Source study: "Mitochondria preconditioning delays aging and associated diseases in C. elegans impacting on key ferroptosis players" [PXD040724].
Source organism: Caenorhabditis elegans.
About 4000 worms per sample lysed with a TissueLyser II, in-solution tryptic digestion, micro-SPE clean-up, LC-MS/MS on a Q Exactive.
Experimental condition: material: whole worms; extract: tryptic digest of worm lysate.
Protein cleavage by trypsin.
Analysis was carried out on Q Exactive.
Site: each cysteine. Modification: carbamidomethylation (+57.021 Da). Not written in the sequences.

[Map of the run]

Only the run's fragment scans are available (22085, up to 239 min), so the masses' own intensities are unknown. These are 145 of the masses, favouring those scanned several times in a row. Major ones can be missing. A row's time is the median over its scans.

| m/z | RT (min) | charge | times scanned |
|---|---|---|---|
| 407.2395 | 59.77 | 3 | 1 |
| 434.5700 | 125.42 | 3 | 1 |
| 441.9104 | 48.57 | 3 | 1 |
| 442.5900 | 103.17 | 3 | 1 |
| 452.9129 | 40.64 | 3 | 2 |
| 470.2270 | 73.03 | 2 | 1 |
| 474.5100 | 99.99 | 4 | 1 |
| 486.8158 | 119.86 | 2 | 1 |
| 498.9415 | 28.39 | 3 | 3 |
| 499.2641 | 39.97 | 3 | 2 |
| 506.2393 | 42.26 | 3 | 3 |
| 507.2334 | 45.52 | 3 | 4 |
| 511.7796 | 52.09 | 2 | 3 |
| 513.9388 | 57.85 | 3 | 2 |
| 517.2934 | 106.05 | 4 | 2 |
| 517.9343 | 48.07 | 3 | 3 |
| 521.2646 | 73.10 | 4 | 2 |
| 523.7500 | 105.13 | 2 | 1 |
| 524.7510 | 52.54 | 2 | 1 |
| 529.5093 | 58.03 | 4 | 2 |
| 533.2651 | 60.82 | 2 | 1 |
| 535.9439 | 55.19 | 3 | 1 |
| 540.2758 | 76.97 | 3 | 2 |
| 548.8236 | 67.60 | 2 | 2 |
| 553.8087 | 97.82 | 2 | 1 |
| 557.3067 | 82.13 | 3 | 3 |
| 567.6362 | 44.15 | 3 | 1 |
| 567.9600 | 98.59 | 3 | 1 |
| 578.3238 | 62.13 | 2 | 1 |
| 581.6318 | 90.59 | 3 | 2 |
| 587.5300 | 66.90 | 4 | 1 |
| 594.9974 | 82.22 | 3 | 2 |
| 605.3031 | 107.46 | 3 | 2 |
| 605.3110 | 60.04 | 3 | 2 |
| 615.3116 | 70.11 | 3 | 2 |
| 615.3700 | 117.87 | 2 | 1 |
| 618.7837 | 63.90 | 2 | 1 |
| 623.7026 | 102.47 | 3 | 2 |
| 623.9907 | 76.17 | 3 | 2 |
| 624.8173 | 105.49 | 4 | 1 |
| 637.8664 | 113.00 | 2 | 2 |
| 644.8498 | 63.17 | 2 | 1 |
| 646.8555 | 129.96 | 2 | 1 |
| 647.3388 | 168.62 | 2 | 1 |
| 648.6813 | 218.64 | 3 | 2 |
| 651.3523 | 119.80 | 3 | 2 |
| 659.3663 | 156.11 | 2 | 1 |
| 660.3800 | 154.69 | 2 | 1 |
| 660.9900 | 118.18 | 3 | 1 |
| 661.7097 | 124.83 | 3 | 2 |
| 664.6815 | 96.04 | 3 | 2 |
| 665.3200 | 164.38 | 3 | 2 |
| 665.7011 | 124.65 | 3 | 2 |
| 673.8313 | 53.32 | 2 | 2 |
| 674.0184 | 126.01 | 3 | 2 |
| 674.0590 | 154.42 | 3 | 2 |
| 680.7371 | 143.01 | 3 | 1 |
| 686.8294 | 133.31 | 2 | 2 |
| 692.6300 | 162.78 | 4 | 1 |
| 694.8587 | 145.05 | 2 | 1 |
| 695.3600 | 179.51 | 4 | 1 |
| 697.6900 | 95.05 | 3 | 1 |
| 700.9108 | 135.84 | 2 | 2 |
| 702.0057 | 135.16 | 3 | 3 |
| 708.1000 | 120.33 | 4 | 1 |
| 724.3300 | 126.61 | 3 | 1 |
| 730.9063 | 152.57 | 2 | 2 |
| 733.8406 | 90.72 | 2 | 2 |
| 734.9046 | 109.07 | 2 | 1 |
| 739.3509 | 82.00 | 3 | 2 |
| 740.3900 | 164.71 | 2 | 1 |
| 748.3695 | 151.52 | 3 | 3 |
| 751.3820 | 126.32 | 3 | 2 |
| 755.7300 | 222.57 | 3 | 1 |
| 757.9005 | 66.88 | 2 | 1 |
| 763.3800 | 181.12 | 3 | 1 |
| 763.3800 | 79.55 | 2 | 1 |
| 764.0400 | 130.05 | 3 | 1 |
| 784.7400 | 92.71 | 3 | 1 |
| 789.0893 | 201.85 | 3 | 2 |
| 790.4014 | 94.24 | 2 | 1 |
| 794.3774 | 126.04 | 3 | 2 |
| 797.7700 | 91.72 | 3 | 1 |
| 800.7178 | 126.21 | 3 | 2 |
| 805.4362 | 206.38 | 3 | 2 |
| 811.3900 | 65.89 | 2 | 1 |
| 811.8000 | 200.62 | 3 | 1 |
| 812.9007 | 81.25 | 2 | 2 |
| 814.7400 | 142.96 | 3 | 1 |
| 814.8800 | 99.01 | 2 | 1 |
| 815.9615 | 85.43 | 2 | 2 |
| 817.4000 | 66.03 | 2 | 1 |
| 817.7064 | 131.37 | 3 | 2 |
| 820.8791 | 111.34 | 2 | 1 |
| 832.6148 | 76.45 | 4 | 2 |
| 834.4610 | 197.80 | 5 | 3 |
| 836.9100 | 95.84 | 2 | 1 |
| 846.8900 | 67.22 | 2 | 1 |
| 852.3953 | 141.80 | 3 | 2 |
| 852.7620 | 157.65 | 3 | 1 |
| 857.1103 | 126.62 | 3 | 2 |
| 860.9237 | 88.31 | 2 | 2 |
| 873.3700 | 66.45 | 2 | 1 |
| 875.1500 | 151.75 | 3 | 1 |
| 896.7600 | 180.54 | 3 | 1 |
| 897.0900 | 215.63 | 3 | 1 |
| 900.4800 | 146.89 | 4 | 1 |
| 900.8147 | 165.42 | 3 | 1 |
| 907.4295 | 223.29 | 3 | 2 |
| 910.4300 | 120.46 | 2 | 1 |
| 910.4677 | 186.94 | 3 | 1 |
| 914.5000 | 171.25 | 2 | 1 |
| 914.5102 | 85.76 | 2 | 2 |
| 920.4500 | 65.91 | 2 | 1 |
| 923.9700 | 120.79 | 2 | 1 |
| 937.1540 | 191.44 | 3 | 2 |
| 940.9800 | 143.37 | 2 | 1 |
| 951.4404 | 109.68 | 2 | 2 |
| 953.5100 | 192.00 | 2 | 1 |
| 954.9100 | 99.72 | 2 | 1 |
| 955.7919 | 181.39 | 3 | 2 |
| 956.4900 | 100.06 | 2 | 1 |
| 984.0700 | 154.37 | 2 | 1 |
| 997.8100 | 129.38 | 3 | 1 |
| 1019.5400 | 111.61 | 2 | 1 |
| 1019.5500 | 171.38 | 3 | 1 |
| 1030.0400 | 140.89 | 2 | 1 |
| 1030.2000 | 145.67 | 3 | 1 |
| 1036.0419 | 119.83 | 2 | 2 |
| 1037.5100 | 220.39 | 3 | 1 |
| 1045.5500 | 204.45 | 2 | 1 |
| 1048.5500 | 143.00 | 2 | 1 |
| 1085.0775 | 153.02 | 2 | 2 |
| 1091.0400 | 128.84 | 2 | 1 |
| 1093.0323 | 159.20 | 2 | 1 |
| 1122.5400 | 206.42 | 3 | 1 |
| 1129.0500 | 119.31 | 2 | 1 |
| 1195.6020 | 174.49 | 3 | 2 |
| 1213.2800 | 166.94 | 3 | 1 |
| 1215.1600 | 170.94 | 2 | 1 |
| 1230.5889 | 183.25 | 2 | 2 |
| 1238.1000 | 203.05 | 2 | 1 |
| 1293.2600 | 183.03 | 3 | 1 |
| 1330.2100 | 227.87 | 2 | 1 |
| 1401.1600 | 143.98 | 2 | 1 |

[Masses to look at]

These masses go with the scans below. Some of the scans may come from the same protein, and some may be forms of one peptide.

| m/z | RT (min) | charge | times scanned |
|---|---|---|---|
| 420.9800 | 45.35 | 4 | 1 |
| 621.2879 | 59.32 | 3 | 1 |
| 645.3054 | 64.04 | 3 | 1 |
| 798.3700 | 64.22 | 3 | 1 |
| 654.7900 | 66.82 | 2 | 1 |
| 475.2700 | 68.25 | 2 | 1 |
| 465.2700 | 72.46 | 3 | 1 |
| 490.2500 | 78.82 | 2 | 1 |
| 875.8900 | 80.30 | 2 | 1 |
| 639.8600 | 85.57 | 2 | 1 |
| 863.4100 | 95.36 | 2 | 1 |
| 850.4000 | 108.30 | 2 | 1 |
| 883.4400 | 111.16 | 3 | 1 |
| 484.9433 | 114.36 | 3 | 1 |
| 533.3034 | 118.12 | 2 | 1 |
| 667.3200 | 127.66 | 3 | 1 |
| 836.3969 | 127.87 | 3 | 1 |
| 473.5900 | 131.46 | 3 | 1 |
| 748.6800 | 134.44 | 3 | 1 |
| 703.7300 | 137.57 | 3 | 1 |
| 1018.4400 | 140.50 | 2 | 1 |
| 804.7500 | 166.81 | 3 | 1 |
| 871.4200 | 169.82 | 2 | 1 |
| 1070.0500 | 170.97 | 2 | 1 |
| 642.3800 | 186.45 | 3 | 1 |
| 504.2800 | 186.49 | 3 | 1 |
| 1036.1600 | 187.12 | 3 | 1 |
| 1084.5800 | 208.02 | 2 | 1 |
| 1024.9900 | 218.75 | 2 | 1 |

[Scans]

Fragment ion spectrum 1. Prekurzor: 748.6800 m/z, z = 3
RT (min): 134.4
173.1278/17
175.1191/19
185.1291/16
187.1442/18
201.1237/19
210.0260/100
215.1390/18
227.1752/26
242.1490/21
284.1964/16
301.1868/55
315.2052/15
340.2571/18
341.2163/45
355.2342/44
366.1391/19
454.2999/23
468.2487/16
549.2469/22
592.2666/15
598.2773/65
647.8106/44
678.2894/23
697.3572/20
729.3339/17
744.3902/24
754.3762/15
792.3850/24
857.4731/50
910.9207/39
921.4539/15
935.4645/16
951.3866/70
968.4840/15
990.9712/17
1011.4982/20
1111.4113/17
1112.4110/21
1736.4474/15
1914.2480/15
Annotation:
175.1191: y(1)
549.2469: y(4)
678.2894: y(5)
951.3866: y(8)
1111.4113: y(9)
744.3902: b(7)
857.4731: b(8)
242.1490: int IGA
468.2487: int PIGAE
1112.4110: y(9) isotope
Candidate sequences:
1) LPIGAEYLFQCGSEEDMQR at M+1 - fairly confident
Source protein: Spectrin beta chain (unc-70, E0AHA7)

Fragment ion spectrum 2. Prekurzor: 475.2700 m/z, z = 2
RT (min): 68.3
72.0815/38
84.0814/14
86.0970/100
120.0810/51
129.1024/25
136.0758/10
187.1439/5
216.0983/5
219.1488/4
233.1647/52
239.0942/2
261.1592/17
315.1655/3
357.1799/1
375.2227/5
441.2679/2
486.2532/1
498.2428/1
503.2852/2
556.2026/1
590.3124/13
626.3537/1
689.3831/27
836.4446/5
Annotation:
375.2227: y(3)
503.2852: y(4)
590.3124: y(5)
689.3831: y(6)
836.4446: y(7)
261.1592: b(2)
129.1024: y(1)-H2O
486.2532: y(4)-NH3
233.1647: a(2)
216.0983: int SQ
315.1655: int VSQ
72.0815: imm V
84.0814: imm K-NH3
86.0970: imm L/I
120.0810: imm F
Candidate sequences:
1) LFVSQLDK - confident
Source protein: Saposin B-type domain-containing protein (spp-10, Q18276)

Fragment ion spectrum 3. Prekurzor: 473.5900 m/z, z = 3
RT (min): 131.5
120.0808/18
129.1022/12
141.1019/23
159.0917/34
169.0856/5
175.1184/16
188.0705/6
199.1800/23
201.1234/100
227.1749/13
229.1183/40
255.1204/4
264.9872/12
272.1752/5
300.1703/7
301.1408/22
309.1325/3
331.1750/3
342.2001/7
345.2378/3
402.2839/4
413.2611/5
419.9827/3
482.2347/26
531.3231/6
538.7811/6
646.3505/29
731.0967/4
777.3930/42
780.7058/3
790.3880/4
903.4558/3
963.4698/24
Annotation:
175.1184: y(1)
402.2839: y(3)
531.3231: y(4)
646.3505: y(5)
777.3930: y(6)
963.4698: y(7)
482.2347: y(7) 2+
538.7811: y(8) 2+
229.1183: b(2)
342.2001: b(3)
201.1234: a(2)
199.1800: int LL-CO
227.1749: int LL
272.1752: int LW-CO
300.1703: int LW
159.0917: imm W
Candidate sequences:
1) DLLLWMDEVKR at M+1 - confident
Source protein: Spectrin beta chain (unc-70, E0AHA7)

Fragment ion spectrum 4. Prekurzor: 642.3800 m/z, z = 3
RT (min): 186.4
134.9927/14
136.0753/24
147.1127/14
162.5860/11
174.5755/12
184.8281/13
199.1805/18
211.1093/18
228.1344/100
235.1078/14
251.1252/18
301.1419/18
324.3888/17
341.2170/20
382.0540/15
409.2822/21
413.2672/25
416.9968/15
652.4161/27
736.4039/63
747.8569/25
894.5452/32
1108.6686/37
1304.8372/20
Annotation:
147.1127: y(1)
652.4161: y(6)
894.5452: y(8)
1108.6686: y(10)
736.4039: y(13) 2+
228.1344: b(2)
341.2170: b(3)
211.1093: b(2)-NH3
235.1078: int YA
136.0753: imm Y
Candidate sequences:
1) INLIYAETIEIAHALLK - fairly confident
Source protein: DUF7596 domain-containing protein (C01B10.11, Q3Y3Z9)

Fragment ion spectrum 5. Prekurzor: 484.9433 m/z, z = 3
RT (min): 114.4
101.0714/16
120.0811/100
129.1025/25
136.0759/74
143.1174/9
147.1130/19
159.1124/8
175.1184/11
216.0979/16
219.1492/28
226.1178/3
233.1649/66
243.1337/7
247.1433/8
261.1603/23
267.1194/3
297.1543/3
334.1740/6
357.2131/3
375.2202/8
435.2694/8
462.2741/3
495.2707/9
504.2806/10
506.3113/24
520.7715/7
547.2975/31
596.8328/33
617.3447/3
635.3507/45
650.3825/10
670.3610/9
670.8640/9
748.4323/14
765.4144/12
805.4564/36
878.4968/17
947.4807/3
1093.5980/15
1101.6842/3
Against scan 2, the neutral mass is about 503.28 Da heavier. Shared peaks include that scan's b(2) and y(3). Shifted by that mass: scan 2's y(5) to 1093.5980 (y(9) here).
Annotation:
147.1130: y(1)
375.2202: y(3)
650.3825: y(5)
765.4144: y(6)
878.4968: y(7)
1093.5980: y(9)
547.2975: y(9) 2+
596.8328: y(10) 2+
670.3610: y(11) 2+
261.1603: b(2)
129.1025: y(1)-H2O
357.2131: y(3)-H2O
504.2806: y(4)-H2O
495.2707: y(8)-NH3 2+
233.1649: a(2)
216.0979: int SQ
219.1492: int FV-CO
247.1433: int FV
101.0714: imm Q
120.0811: imm F
670.8640: y(11) 2+ isotope
Candidate sequences:
1) LFVSQLDKFIDK - confident
Source protein: Saposin B-type domain-containing protein (spp-10, Q18276)
Likely co-fragmented peptide: YGIEALFR (2+), giving y(1) 175.1184, b(3) 334.1740, y(3) 435.2694, y(4) 506.3113, y(5) 635.3507, y(6) 748.4323, y(7) 805.4564

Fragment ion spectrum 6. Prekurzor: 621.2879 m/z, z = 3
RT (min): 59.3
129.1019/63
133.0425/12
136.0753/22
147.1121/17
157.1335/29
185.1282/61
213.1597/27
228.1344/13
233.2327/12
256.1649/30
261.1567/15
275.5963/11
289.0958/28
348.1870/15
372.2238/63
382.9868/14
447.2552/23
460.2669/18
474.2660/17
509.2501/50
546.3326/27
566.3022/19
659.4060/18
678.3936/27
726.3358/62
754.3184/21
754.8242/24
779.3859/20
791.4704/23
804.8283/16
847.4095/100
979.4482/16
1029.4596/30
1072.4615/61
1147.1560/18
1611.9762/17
Annotation:
147.1121: y(1)
372.2238: y(4)
566.3022: y(6)
726.3358: y(7)
1072.4615: y(10)
754.3184: y(13) 2+
185.1282: b(2)
256.1649: b(3)
129.1019: y(1)-H2O
157.1335: a(2)
133.0425: imm C(cam)
754.8242: y(13) 2+ isotope
Candidate sequences:
1) IAAVCQFCSVCGHPGAK - confident
Source protein: Dauer abnormal formation protein 25 (daf-25, Q9N3Q8)

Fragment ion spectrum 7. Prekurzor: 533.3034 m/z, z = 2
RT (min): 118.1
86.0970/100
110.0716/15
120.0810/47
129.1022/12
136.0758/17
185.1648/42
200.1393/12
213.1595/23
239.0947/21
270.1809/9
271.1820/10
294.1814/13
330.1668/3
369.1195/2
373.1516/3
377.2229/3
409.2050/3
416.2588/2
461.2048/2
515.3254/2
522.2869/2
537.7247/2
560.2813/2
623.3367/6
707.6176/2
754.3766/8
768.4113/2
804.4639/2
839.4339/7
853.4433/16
Annotation:
294.1814: y(2)
409.2050: y(3)
522.2869: y(4)
623.3367: y(5)
754.3766: y(6)
853.4433: y(7)
213.1595: b(2)
129.1022: y(1)-H2O
185.1648: a(2)
330.1668: int TLD
461.2048: int MTLD
86.0970: imm L/I
120.0810: imm F
Candidate sequences:
1) IVVMTLDFK - confident
Source protein: Molybdopterin synthase catalytic subunit (nmrk-1, P91500)

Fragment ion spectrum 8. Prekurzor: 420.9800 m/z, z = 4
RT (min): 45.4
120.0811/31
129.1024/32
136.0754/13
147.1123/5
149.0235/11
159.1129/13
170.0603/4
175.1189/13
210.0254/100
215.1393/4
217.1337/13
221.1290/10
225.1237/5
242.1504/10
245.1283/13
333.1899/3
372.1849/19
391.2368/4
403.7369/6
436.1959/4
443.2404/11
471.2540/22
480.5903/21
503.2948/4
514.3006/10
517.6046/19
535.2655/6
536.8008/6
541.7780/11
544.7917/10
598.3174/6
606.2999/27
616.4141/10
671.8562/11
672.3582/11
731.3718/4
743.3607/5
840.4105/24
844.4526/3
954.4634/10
Annotation:
175.1189: y(1)
436.1959: y(3)
535.2655: y(4)
606.2999: y(5)
743.3607: y(6)
372.1849: y(6) 2+
840.4105: y(7)
954.4634: y(8)
541.7780: y(9) 2+
598.3174: y(10) 2+
671.8562: y(11) 2+
480.5903: y(12) 3+
242.1504: b(2)
225.1237: b(2)-NH3
503.2948: int FLKN
120.0811: imm F
672.3582: y(11) 2+ isotope
Candidate sequences:
1) LQPFLKNPHAVCTR - confident
Source protein: Saposin B-type domain-containing protein (spp-10, Q18276)

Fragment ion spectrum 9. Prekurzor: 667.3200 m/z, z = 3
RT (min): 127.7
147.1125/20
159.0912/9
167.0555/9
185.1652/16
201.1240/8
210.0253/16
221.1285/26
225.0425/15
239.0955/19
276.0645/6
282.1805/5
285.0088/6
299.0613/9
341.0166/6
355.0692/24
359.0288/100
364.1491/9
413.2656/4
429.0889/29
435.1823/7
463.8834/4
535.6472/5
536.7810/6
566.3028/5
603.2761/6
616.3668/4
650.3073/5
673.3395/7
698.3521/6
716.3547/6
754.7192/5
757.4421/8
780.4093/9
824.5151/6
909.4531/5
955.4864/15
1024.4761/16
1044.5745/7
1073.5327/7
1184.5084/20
Annotation:
147.1125: y(1)
780.4093: y(6)
909.4531: y(7)
1024.4761: y(8)
1184.5084: y(9)
364.1491: b(3)
435.1823: b(4)
603.2761: b(6)
716.3547: b(7)
698.3521: b(7)-H2O
221.1285: a(2)
282.1805: int PAI
Candidate sequences:
1) TFDAPAIVCDECQFVVK at M+1 - confident
Source protein: Saposin B-type domain-containing protein (spp-10, Q18276)

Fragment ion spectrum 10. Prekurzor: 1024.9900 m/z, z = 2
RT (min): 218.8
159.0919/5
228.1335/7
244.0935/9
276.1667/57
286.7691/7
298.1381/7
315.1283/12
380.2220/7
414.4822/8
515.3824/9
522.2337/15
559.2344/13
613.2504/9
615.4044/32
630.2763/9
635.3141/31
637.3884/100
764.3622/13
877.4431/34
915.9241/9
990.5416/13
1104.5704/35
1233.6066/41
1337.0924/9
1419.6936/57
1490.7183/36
Annotation:
276.1667: y(2)
522.2337: y(4)
635.3141: y(5)
764.3622: y(6)
877.4431: y(7)
990.5416: y(8)
1104.5704: y(9)
1233.6066: y(10)
1419.6936: y(11)
1490.7183: y(12)
559.2344: b(5)
630.2763: b(6)
298.1381: b(3)-H2O
613.2504: b(6)-NH3
228.1335: int LN
244.0935: int NE
315.1283: int NEA
159.0919: imm W
Candidate sequences:
1) DSLNEAWENLLELMDTR - fairly confident
Source protein: Spectrin beta chain (unc-70, E0AHA7)

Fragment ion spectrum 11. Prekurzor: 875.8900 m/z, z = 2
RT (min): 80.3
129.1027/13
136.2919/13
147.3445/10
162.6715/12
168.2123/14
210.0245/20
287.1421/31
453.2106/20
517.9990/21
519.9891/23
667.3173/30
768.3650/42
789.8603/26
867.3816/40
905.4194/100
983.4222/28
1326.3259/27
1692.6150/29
Annotation:
667.3173: y(6)
768.3650: y(7)
905.4194: y(8)
453.2106: y(8) 2+
287.1421: b(2)
983.4222: b(8)
867.3816: precursor-NH3 2+
Candidate sequences:
1) (+42.01)-MLSEEDVHTNSYAGR - fairly confident
Source protein: PX domain-containing protein (snx-1, Q9GYJ9)

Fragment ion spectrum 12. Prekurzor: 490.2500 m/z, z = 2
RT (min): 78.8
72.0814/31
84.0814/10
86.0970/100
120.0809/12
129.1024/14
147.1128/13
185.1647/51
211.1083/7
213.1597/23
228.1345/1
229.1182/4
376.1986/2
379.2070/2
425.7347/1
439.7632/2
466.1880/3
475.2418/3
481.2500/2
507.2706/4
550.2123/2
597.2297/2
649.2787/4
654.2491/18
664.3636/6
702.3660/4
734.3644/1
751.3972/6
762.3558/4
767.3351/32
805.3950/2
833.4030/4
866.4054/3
Annotation:
466.1880: y(3)
597.2297: y(4)
654.2491: y(5)
767.3351: y(6)
866.4054: y(7)
213.1597: b(2)
185.1647: a(2)
72.0814: imm V
86.0970: imm L/I
Candidate sequences:
1) IVLGMMCR - confident
Source protein: Saposin B-type domain-containing protein (spp-10, Q18276)

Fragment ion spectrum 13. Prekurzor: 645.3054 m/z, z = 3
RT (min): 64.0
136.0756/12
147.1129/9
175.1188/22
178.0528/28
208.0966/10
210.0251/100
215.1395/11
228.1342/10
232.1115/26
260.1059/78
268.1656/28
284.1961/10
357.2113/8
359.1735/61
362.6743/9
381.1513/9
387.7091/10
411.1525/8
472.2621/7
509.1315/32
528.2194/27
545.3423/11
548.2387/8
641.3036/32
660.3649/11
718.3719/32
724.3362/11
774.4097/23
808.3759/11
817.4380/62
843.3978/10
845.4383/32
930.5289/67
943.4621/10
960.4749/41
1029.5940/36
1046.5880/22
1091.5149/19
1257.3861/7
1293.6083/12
Annotation:
175.1188: y(1)
545.3423: y(4)
660.3649: y(5)
774.4097: y(6)
387.7091: y(6) 2+
960.4749: y(8)
1091.5149: y(9)
1293.6083: y(11)
381.1513: b(3)
528.2194: b(4)
641.3036: b(5)
843.3978: b(7)
724.3362: b(6)-H2O
362.6743: b(6)-H2O 2+
Candidate sequences:
1) HQDFITTMDANDEKIR - confident
Source protein: Spectrin beta chain (unc-70, E0AHA7)

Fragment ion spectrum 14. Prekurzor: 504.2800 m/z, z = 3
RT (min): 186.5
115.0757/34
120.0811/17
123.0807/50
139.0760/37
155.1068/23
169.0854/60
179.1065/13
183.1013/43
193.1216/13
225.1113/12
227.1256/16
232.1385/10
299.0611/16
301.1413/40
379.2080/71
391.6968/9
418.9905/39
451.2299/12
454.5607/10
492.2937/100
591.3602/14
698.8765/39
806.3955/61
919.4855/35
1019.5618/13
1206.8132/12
Annotation:
379.2080: y(3)
492.2937: y(4)
919.4855: y(8)
1019.5618: b(9)
Candidate sequences:
1) LDHILQIDALTMK - leaning
Source protein: Casc1_N domain-containing protein (CELE_M01G5.1, O76686), if the peptide is right

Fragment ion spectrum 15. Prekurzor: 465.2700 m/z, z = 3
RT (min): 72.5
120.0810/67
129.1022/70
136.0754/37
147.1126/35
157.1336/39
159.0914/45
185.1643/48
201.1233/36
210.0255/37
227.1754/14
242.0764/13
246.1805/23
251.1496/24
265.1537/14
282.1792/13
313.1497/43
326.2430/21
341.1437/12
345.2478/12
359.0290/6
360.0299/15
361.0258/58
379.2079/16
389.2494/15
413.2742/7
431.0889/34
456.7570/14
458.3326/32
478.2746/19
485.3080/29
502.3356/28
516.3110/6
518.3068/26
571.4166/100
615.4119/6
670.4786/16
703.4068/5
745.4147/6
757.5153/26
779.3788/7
Annotation:
147.1126: y(1)
389.2494: y(3)
502.3356: y(4)
615.4119: y(5)
251.1496: b(2)
379.2079: b(3)
478.2746: b(4)
779.3788: b(6)
129.1022: y(1)-H2O
485.3080: y(4)-NH3
159.0914: imm W
Candidate sequences:
1) IHQVWDILNKK - confident
Source protein: Spectrin beta chain (unc-70, E0AHA7)

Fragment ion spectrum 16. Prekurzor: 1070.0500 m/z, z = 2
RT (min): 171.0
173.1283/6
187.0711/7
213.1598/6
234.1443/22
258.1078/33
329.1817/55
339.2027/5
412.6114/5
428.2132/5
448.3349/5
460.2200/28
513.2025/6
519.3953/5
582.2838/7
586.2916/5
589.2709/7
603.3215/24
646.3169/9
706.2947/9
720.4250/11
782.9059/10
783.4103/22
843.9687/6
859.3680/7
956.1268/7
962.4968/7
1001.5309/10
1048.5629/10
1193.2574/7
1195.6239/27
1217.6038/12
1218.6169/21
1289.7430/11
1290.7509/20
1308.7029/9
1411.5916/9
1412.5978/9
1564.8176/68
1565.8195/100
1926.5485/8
Annotation:
234.1443: y(2)
720.4250: y(6)
1048.5629: y(9)
1195.6239: y(10)
1308.7029: y(11)
187.0711: b(2)
258.1078: b(3)
428.2132: b(5)
1564.8176: y(13)-NH3
782.9059: y(13)-NH3 2+
783.4103: y(13)-NH3 2+ isotope
1565.8195: y(13)-NH3 isotope
Candidate sequences:
1) DAAVAESWLFAQEPYLISK at M+1 - fairly confident
Source protein: Spectrin beta chain (unc-70, E0AHA7)

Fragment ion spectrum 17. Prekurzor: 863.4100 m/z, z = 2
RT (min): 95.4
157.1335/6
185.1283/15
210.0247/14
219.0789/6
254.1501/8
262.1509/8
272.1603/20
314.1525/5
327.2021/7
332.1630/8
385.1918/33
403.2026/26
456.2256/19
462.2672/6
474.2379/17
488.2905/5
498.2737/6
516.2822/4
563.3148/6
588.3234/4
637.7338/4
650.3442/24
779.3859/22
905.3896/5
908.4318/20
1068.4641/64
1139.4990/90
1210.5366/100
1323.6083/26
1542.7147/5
Annotation:
262.1509: y(2)
462.2672: y(4)
563.3148: y(5)
650.3442: y(6)
779.3859: y(7)
908.4318: y(8)
1068.4641: y(9)
1139.4990: y(10)
1210.5366: y(11)
185.1283: b(2)
272.1603: b(3)
403.2026: b(4)
516.2822: b(5)
254.1501: b(3)-H2O
385.1918: b(4)-H2O
498.2737: b(5)-H2O
157.1335: a(2)
488.2905: a(5)
219.0789: int SM
314.1525: int LSM-H2O
332.1630: int LSM
Candidate sequences:
1) ALSMLAACEESTSLSR - confident
Source protein: PX domain-containing protein (snx-1, Q9GYJ9)

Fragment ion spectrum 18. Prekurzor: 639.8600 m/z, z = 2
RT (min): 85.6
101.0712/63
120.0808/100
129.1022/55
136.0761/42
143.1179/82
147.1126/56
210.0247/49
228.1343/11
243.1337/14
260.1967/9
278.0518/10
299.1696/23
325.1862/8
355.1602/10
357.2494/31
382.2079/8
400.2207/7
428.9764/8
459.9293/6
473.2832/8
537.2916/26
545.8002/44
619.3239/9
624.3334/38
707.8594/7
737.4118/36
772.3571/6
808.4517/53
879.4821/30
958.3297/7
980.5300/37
Annotation:
147.1126: y(1)
537.2916: y(5)
624.3334: y(6)
737.4118: y(7)
808.4517: y(8)
879.4821: y(9)
980.5300: y(10)
299.1696: b(3)
400.2207: b(4)
129.1022: y(1)-H2O
545.8002: y(11)-H2O 2+
382.2079: b(4)-H2O
143.1179: a(2)
228.1343: int VQ
101.0712: imm Q
120.0808: imm F
Candidate sequences:
1) AVQTAALSSFGVK - confident
Source protein: PX domain-containing protein (snx-1, Q9GYJ9)

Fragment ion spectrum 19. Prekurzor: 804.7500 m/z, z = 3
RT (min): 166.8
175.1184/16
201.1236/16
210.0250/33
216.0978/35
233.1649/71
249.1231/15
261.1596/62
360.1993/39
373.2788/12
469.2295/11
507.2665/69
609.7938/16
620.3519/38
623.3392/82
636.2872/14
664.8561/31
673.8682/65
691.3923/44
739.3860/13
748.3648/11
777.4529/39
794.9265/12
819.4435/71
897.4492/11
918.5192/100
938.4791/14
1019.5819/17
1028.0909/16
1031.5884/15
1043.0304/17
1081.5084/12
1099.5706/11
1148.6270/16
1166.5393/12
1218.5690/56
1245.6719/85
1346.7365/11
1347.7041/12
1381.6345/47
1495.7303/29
Annotation:
175.1184: y(1)
360.1993: y(3)
507.2665: y(4)
620.3519: y(5)
691.3923: y(6)
819.4435: y(7)
918.5192: y(8)
1031.5884: y(9)
216.0978: b(2)
1218.5690: b(11)
609.7938: b(11) 2+
1381.6345: b(12)
233.1649: int LF-CO
261.1596: int LF
Candidate sequences:
1) SQIGERPSAYEYIVQALFGQR - confident
Source protein: Dauer abnormal formation protein 25 (daf-25, Q9N3Q8)

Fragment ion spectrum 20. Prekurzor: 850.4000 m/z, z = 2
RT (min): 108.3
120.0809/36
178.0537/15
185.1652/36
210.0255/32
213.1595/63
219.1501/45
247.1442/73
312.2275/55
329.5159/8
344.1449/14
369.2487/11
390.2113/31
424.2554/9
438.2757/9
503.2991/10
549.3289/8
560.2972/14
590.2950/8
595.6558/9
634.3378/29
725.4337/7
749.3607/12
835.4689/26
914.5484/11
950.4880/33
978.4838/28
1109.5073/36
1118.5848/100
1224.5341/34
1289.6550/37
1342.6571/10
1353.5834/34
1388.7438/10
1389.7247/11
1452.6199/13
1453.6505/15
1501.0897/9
Annotation:
390.2113: y(3)
503.2991: y(4)
634.3378: y(5)
749.3607: y(6)
978.4838: y(8)
1109.5073: y(9)
1224.5341: y(10)
1353.5834: y(11)
247.1442: b(2)
219.1501: a(2)
344.1449: int VED
120.0809: imm F
Candidate sequences:
1) FVVEDMQTDMITNR at M+1 - confident
Source protein: Saposin B-type domain-containing protein (spp-10, Q18276)

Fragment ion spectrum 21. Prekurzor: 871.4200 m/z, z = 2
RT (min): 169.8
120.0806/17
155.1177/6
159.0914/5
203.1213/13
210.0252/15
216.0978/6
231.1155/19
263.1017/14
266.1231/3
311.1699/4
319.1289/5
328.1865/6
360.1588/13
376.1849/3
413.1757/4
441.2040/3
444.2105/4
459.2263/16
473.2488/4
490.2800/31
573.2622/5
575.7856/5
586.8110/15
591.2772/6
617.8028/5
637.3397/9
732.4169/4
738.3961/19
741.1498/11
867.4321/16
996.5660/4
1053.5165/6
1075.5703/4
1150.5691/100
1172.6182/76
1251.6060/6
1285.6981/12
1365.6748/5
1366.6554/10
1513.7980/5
Annotation:
490.2800: y(4)
637.3397: y(5)
738.3961: y(6)
867.4321: y(7)
1053.5165: y(8)
1150.5691: y(9)
575.7856: y(9) 2+
1251.6060: y(10)
1365.6748: y(11)
263.1017: b(2)
376.1849: b(3)
591.2772: b(5)
473.2488: y(4)-NH3
617.8028: y(10)-NH3 2+
573.2622: b(5)-H2O
216.0978: int NT
444.2105: int DLNT
120.0806: imm F
159.0914: imm W
Candidate sequences:
1) FDLNTPWETFPAFR at M+1 - fairly confident

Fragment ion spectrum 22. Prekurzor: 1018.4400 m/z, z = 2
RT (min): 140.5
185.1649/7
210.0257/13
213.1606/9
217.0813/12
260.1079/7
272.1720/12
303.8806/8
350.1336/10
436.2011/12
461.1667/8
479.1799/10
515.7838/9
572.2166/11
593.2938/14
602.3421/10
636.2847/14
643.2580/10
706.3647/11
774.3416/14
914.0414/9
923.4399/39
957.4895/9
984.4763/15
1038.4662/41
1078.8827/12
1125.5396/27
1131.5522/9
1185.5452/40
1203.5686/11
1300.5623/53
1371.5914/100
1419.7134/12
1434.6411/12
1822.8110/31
Annotation:
272.1720: y(2)
636.2847: y(5)
923.4399: y(8)
1038.4662: y(9)
1185.5452: y(10)
1300.5623: y(11)
1371.5914: y(12)
217.0813: b(2)
479.1799: b(4)
461.1667: b(4)-H2O
260.1079: int VC
350.1336: int FDS
Candidate sequences:
1) TDFDSVADFDSTVCGFPR - confident
Source protein: DUF7596 domain-containing protein (C01B10.11, Q3Y3Z9)

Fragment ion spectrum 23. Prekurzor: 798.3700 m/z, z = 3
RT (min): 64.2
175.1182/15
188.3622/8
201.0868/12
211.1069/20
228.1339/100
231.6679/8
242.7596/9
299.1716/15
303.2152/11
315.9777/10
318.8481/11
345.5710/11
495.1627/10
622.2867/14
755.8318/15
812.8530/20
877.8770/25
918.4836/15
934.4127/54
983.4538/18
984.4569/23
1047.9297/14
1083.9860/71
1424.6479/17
Annotation:
175.1182: y(1)
303.2152: y(2)
918.4836: y(7)
755.8318: y(12) 2+
812.8530: y(13) 2+
983.4538: y(16) 2+
228.1339: b(2)
299.1716: b(3)
211.1069: b(2)-NH3
201.0868: int AE
Candidate sequences:
1) VQAEVIENSSCEECENVIKR - fairly confident
Source protein: Saposin B-type domain-containing protein (spp-10, Q18276)

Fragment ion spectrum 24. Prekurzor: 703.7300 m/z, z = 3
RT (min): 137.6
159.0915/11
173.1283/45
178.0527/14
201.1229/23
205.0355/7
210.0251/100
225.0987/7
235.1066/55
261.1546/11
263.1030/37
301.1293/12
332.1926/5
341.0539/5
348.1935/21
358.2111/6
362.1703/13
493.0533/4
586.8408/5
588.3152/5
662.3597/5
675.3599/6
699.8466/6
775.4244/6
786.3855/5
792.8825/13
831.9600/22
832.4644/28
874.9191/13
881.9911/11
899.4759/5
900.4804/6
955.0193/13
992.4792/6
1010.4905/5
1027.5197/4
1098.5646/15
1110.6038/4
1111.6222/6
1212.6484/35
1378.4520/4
Annotation:
261.1546: y(2)
332.1926: y(3)
1212.6484: y(12)
675.3599: y(13) 2+
775.4244: y(15) 2+
831.9600: y(16) 2+
955.0193: y(18) 2+
201.1229: b(2)
348.1935: b(3)
1098.5646: y(11)-NH3
173.1283: a(2)
832.4644: y(16) 2+ isotope
Candidate sequences:
1) SLFVLLSHPDGSQGILLANK - fairly confident
Source protein: m7GpppX diphosphatase (dcs-1, G5EFS4)

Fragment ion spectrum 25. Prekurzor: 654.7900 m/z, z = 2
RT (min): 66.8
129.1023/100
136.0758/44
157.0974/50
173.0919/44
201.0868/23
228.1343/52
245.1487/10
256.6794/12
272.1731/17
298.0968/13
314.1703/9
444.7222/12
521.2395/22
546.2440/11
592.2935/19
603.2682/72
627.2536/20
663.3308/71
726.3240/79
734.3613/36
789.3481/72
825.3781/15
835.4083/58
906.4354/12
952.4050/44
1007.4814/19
Annotation:
272.1731: y(2)
546.2440: y(4)
603.2682: y(5)
789.3481: y(6)
952.4050: y(7)
157.0974: b(2)
228.1343: b(3)
129.1023: a(2)
173.0919: int AE-CO
201.0868: int AE
136.0758: imm Y
Candidate sequences:
1) GVAEYWGCNPR - confident
Source protein: Serine palmitoyltransferase 3 (sptl-3, Q9XVI6)

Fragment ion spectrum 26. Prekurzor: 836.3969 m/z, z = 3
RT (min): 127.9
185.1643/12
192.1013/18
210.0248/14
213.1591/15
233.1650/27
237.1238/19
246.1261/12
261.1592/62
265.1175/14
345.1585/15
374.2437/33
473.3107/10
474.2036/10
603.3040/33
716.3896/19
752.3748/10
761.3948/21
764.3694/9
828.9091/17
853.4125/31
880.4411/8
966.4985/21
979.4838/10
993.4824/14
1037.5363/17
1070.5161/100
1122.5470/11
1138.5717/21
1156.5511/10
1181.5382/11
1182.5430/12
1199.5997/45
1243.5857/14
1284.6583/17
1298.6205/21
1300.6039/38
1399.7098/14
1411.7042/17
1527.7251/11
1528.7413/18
Annotation:
603.3040: y(5)
716.3896: y(6)
993.4824: y(8)
1156.5511: y(9)
1243.5857: y(10)
1300.6039: y(11)
1527.7251: y(13)
764.3694: y(13) 2+
265.1175: b(2)
237.1238: a(2)
1528.7413: y(13) isotope
Candidate sequences:
1) YTGTESEVINLGSYNYLGFSHR - fairly confident
Source protein: Serine palmitoyltransferase 3 (sptl-3, Q9XVI6)
Likely co-fragmented peptide: LFLVEPSGLNYEYK (2+), giving b(2) 261.1592, b(3) 374.2437, b(4) 473.3107, y(9) 1070.5161, y(11) 1298.6205, y(12) 1411.7042

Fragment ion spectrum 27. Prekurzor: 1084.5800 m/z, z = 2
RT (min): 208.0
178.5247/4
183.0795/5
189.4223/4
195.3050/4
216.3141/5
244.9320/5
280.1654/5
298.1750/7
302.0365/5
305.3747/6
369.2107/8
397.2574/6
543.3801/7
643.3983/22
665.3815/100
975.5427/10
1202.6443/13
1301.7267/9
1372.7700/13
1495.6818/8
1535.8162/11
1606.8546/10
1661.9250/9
Annotation:
975.5427: y(9)
1202.6443: y(11)
1301.7267: y(12)
1372.7700: y(13)
1535.8162: y(14)
1606.8546: y(15)
280.1654: int PSL-H2O
298.1750: int PSL
369.2107: int PSLA
Candidate sequences:
1) YTPSLAYAVVQELDSTILGK - fairly confident
Source protein: DUF7596 domain-containing protein (C01B10.11, Q3Y3Z9)

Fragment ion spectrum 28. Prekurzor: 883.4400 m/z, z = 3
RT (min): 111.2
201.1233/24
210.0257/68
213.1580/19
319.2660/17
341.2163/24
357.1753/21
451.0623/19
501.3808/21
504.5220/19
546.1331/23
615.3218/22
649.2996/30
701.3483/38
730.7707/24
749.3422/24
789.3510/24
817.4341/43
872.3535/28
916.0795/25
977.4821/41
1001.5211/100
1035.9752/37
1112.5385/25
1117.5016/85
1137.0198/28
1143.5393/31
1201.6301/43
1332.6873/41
Annotation:
1001.5211: y(9)
1201.6301: y(11)
1332.6873: y(12)
701.3483: b(6)
1143.5393: b(10)
201.1233: y(2)-NH3
649.2996: b(12)-H2O 2+
357.1753: int QEV
Candidate sequences:
1) TRQEVSPTDETAMSLDDIQAQIAK at M+1 - tentative
Source protein: Dauer abnormal formation protein 25 (daf-25, Q9N3Q8), if the peptide is right

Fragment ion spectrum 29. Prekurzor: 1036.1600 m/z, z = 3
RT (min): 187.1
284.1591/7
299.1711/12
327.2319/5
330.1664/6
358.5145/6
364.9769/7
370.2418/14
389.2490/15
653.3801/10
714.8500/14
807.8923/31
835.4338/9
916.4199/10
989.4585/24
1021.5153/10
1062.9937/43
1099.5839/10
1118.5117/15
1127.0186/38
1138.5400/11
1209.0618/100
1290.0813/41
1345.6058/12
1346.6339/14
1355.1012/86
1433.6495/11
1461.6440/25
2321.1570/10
Annotation:
389.2490: y(3)
1099.5839: y(8)
714.8500: y(11) 2+
807.8923: y(13) 2+
989.4585: y(16) 2+
1062.9937: y(17) 2+
1127.0186: y(18) 2+
1290.0813: y(20) 2+
299.1711: b(4)
1118.5117: y(18)-NH3 2+
1345.6058: y(21)-H2O 2+
330.1664: int DTL
Candidate sequences:
1) LAGGVEYYQFFTDADDVDRYLYDTLR at M+1 - leaning
2) LAGGVEYYQ(+0.98)FFTDADDVDRYLYDTLR - doubtful
Source protein: Spectrin beta chain (unc-70, E0AHA7)

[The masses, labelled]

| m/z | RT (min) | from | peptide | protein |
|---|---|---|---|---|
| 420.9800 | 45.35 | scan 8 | LQPFLKNPHAVCTR | spp-10 |
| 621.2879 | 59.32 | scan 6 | IAAVCQFCSVCGHPGAK | daf-25 |
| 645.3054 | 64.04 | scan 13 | HQDFITTMDANDEKIR | unc-70 |
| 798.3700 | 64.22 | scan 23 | VQAEVIENSSCEECENVIKR | spp-10 |
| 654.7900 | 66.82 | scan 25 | GVAEYWGCNPR | sptl-3 |
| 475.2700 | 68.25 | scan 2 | LFVSQLDK | spp-10 |
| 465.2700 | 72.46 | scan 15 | IHQVWDILNKK | unc-70 |
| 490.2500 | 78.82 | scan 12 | IVLGMMCR | spp-10 |
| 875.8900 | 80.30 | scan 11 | (+42.01)-MLSEEDVHTNSYAGR | snx-1 |
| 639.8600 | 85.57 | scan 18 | AVQTAALSSFGVK | snx-1 |
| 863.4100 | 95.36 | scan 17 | ALSMLAACEESTSLSR | snx-1 |
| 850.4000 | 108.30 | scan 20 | FVVEDMQTDMITNR at M+1 | spp-10 |
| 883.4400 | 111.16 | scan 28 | TRQEVSPTDETAMSLDDIQAQIAK at M+1 (uncertain) | daf-25, if the peptide is right |
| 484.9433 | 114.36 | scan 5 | LFVSQLDKFIDK | spp-10 |
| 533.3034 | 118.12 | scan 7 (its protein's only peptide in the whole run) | IVVMTLDFK | nmrk-1 (rests on one peptide) |
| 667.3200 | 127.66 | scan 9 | TFDAPAIVCDECQFVVK at M+1 | spp-10 |
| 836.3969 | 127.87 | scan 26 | YTGTESEVINLGSYNYLGFSHR | sptl-3 |
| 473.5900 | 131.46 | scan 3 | DLLLWMDEVKR at M+1 | unc-70 |
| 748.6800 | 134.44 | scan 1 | LPIGAEYLFQCGSEEDMQR at M+1 | unc-70 |
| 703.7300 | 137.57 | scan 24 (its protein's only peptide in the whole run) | SLFVLLSHPDGSQGILLANK | dcs-1 (rests on one peptide) |
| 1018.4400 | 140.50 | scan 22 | TDFDSVADFDSTVCGFPR | C01B10.11 |
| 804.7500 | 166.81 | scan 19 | SQIGERPSAYEYIVQALFGQR | daf-25 |
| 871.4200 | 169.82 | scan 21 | FDLNTPWETFPAFR at M+1 | - |
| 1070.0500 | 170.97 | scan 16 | DAAVAESWLFAQEPYLISK at M+1 | unc-70 |
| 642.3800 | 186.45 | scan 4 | INLIYAETIEIAHALLK | C01B10.11 |
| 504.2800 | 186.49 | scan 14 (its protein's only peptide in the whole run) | LDHILQIDALTMK (uncertain) | Casc1_N domain-containing protein (O76686), if the peptide is right (rests on one peptide) |
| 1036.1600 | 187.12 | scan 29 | LAGGVEYYQFFTDADDVDRYLYDTLR at M+1 (uncertain) | unc-70 |
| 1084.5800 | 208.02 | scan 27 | YTPSLAYAVVQELDSTILGK | C01B10.11 |
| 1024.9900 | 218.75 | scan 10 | DSLNEAWENLLELMDTR | unc-70 |

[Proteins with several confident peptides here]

- Scans 1, 3, 10, 13, 15, 16 and 29: 7 peptides of Spectrin beta chain (unc-70, E0AHA7). These scans cover residues 799-824, 1099-1109, 1270-1285, 1840-1856, 1981-1991, 2084-2102 and 2266-2284 of its 2326 residues.
- Scans 2, 5, 8, 9, 12, 20 and 23: 7 peptides of Saposin B-type domain-containing protein (spp-10, Q18276). These scans cover residues 28-47, 63-70, 80-105, 131-147 and 267-280 of its 429 residues.
- Scans 4, 22 and 27: 3 peptides of DUF7596 domain-containing protein (C01B10.11, Q3Y3Z9). These scans cover residues 40-59, 179-196 and 231-247 of its 304 residues.
- Scans 6 and 19: 2 peptides of Dauer abnormal formation protein 25 (daf-25, Q9N3Q8). These scans cover residues 293-330 of its 388 residues. Scan 28 may belong here too.
- Scans 11, 17 and 18: 3 peptides of PX domain-containing protein (snx-1, Q9GYJ9). These scans cover residues 1-15, 220-232 and 297-312 of its 472 residues.
- Scans 25 and 26: 2 peptides of Serine palmitoyltransferase 3 (sptl-3, Q9XVI6). These scans cover residues 129-150 and 324-334 of its 512 residues.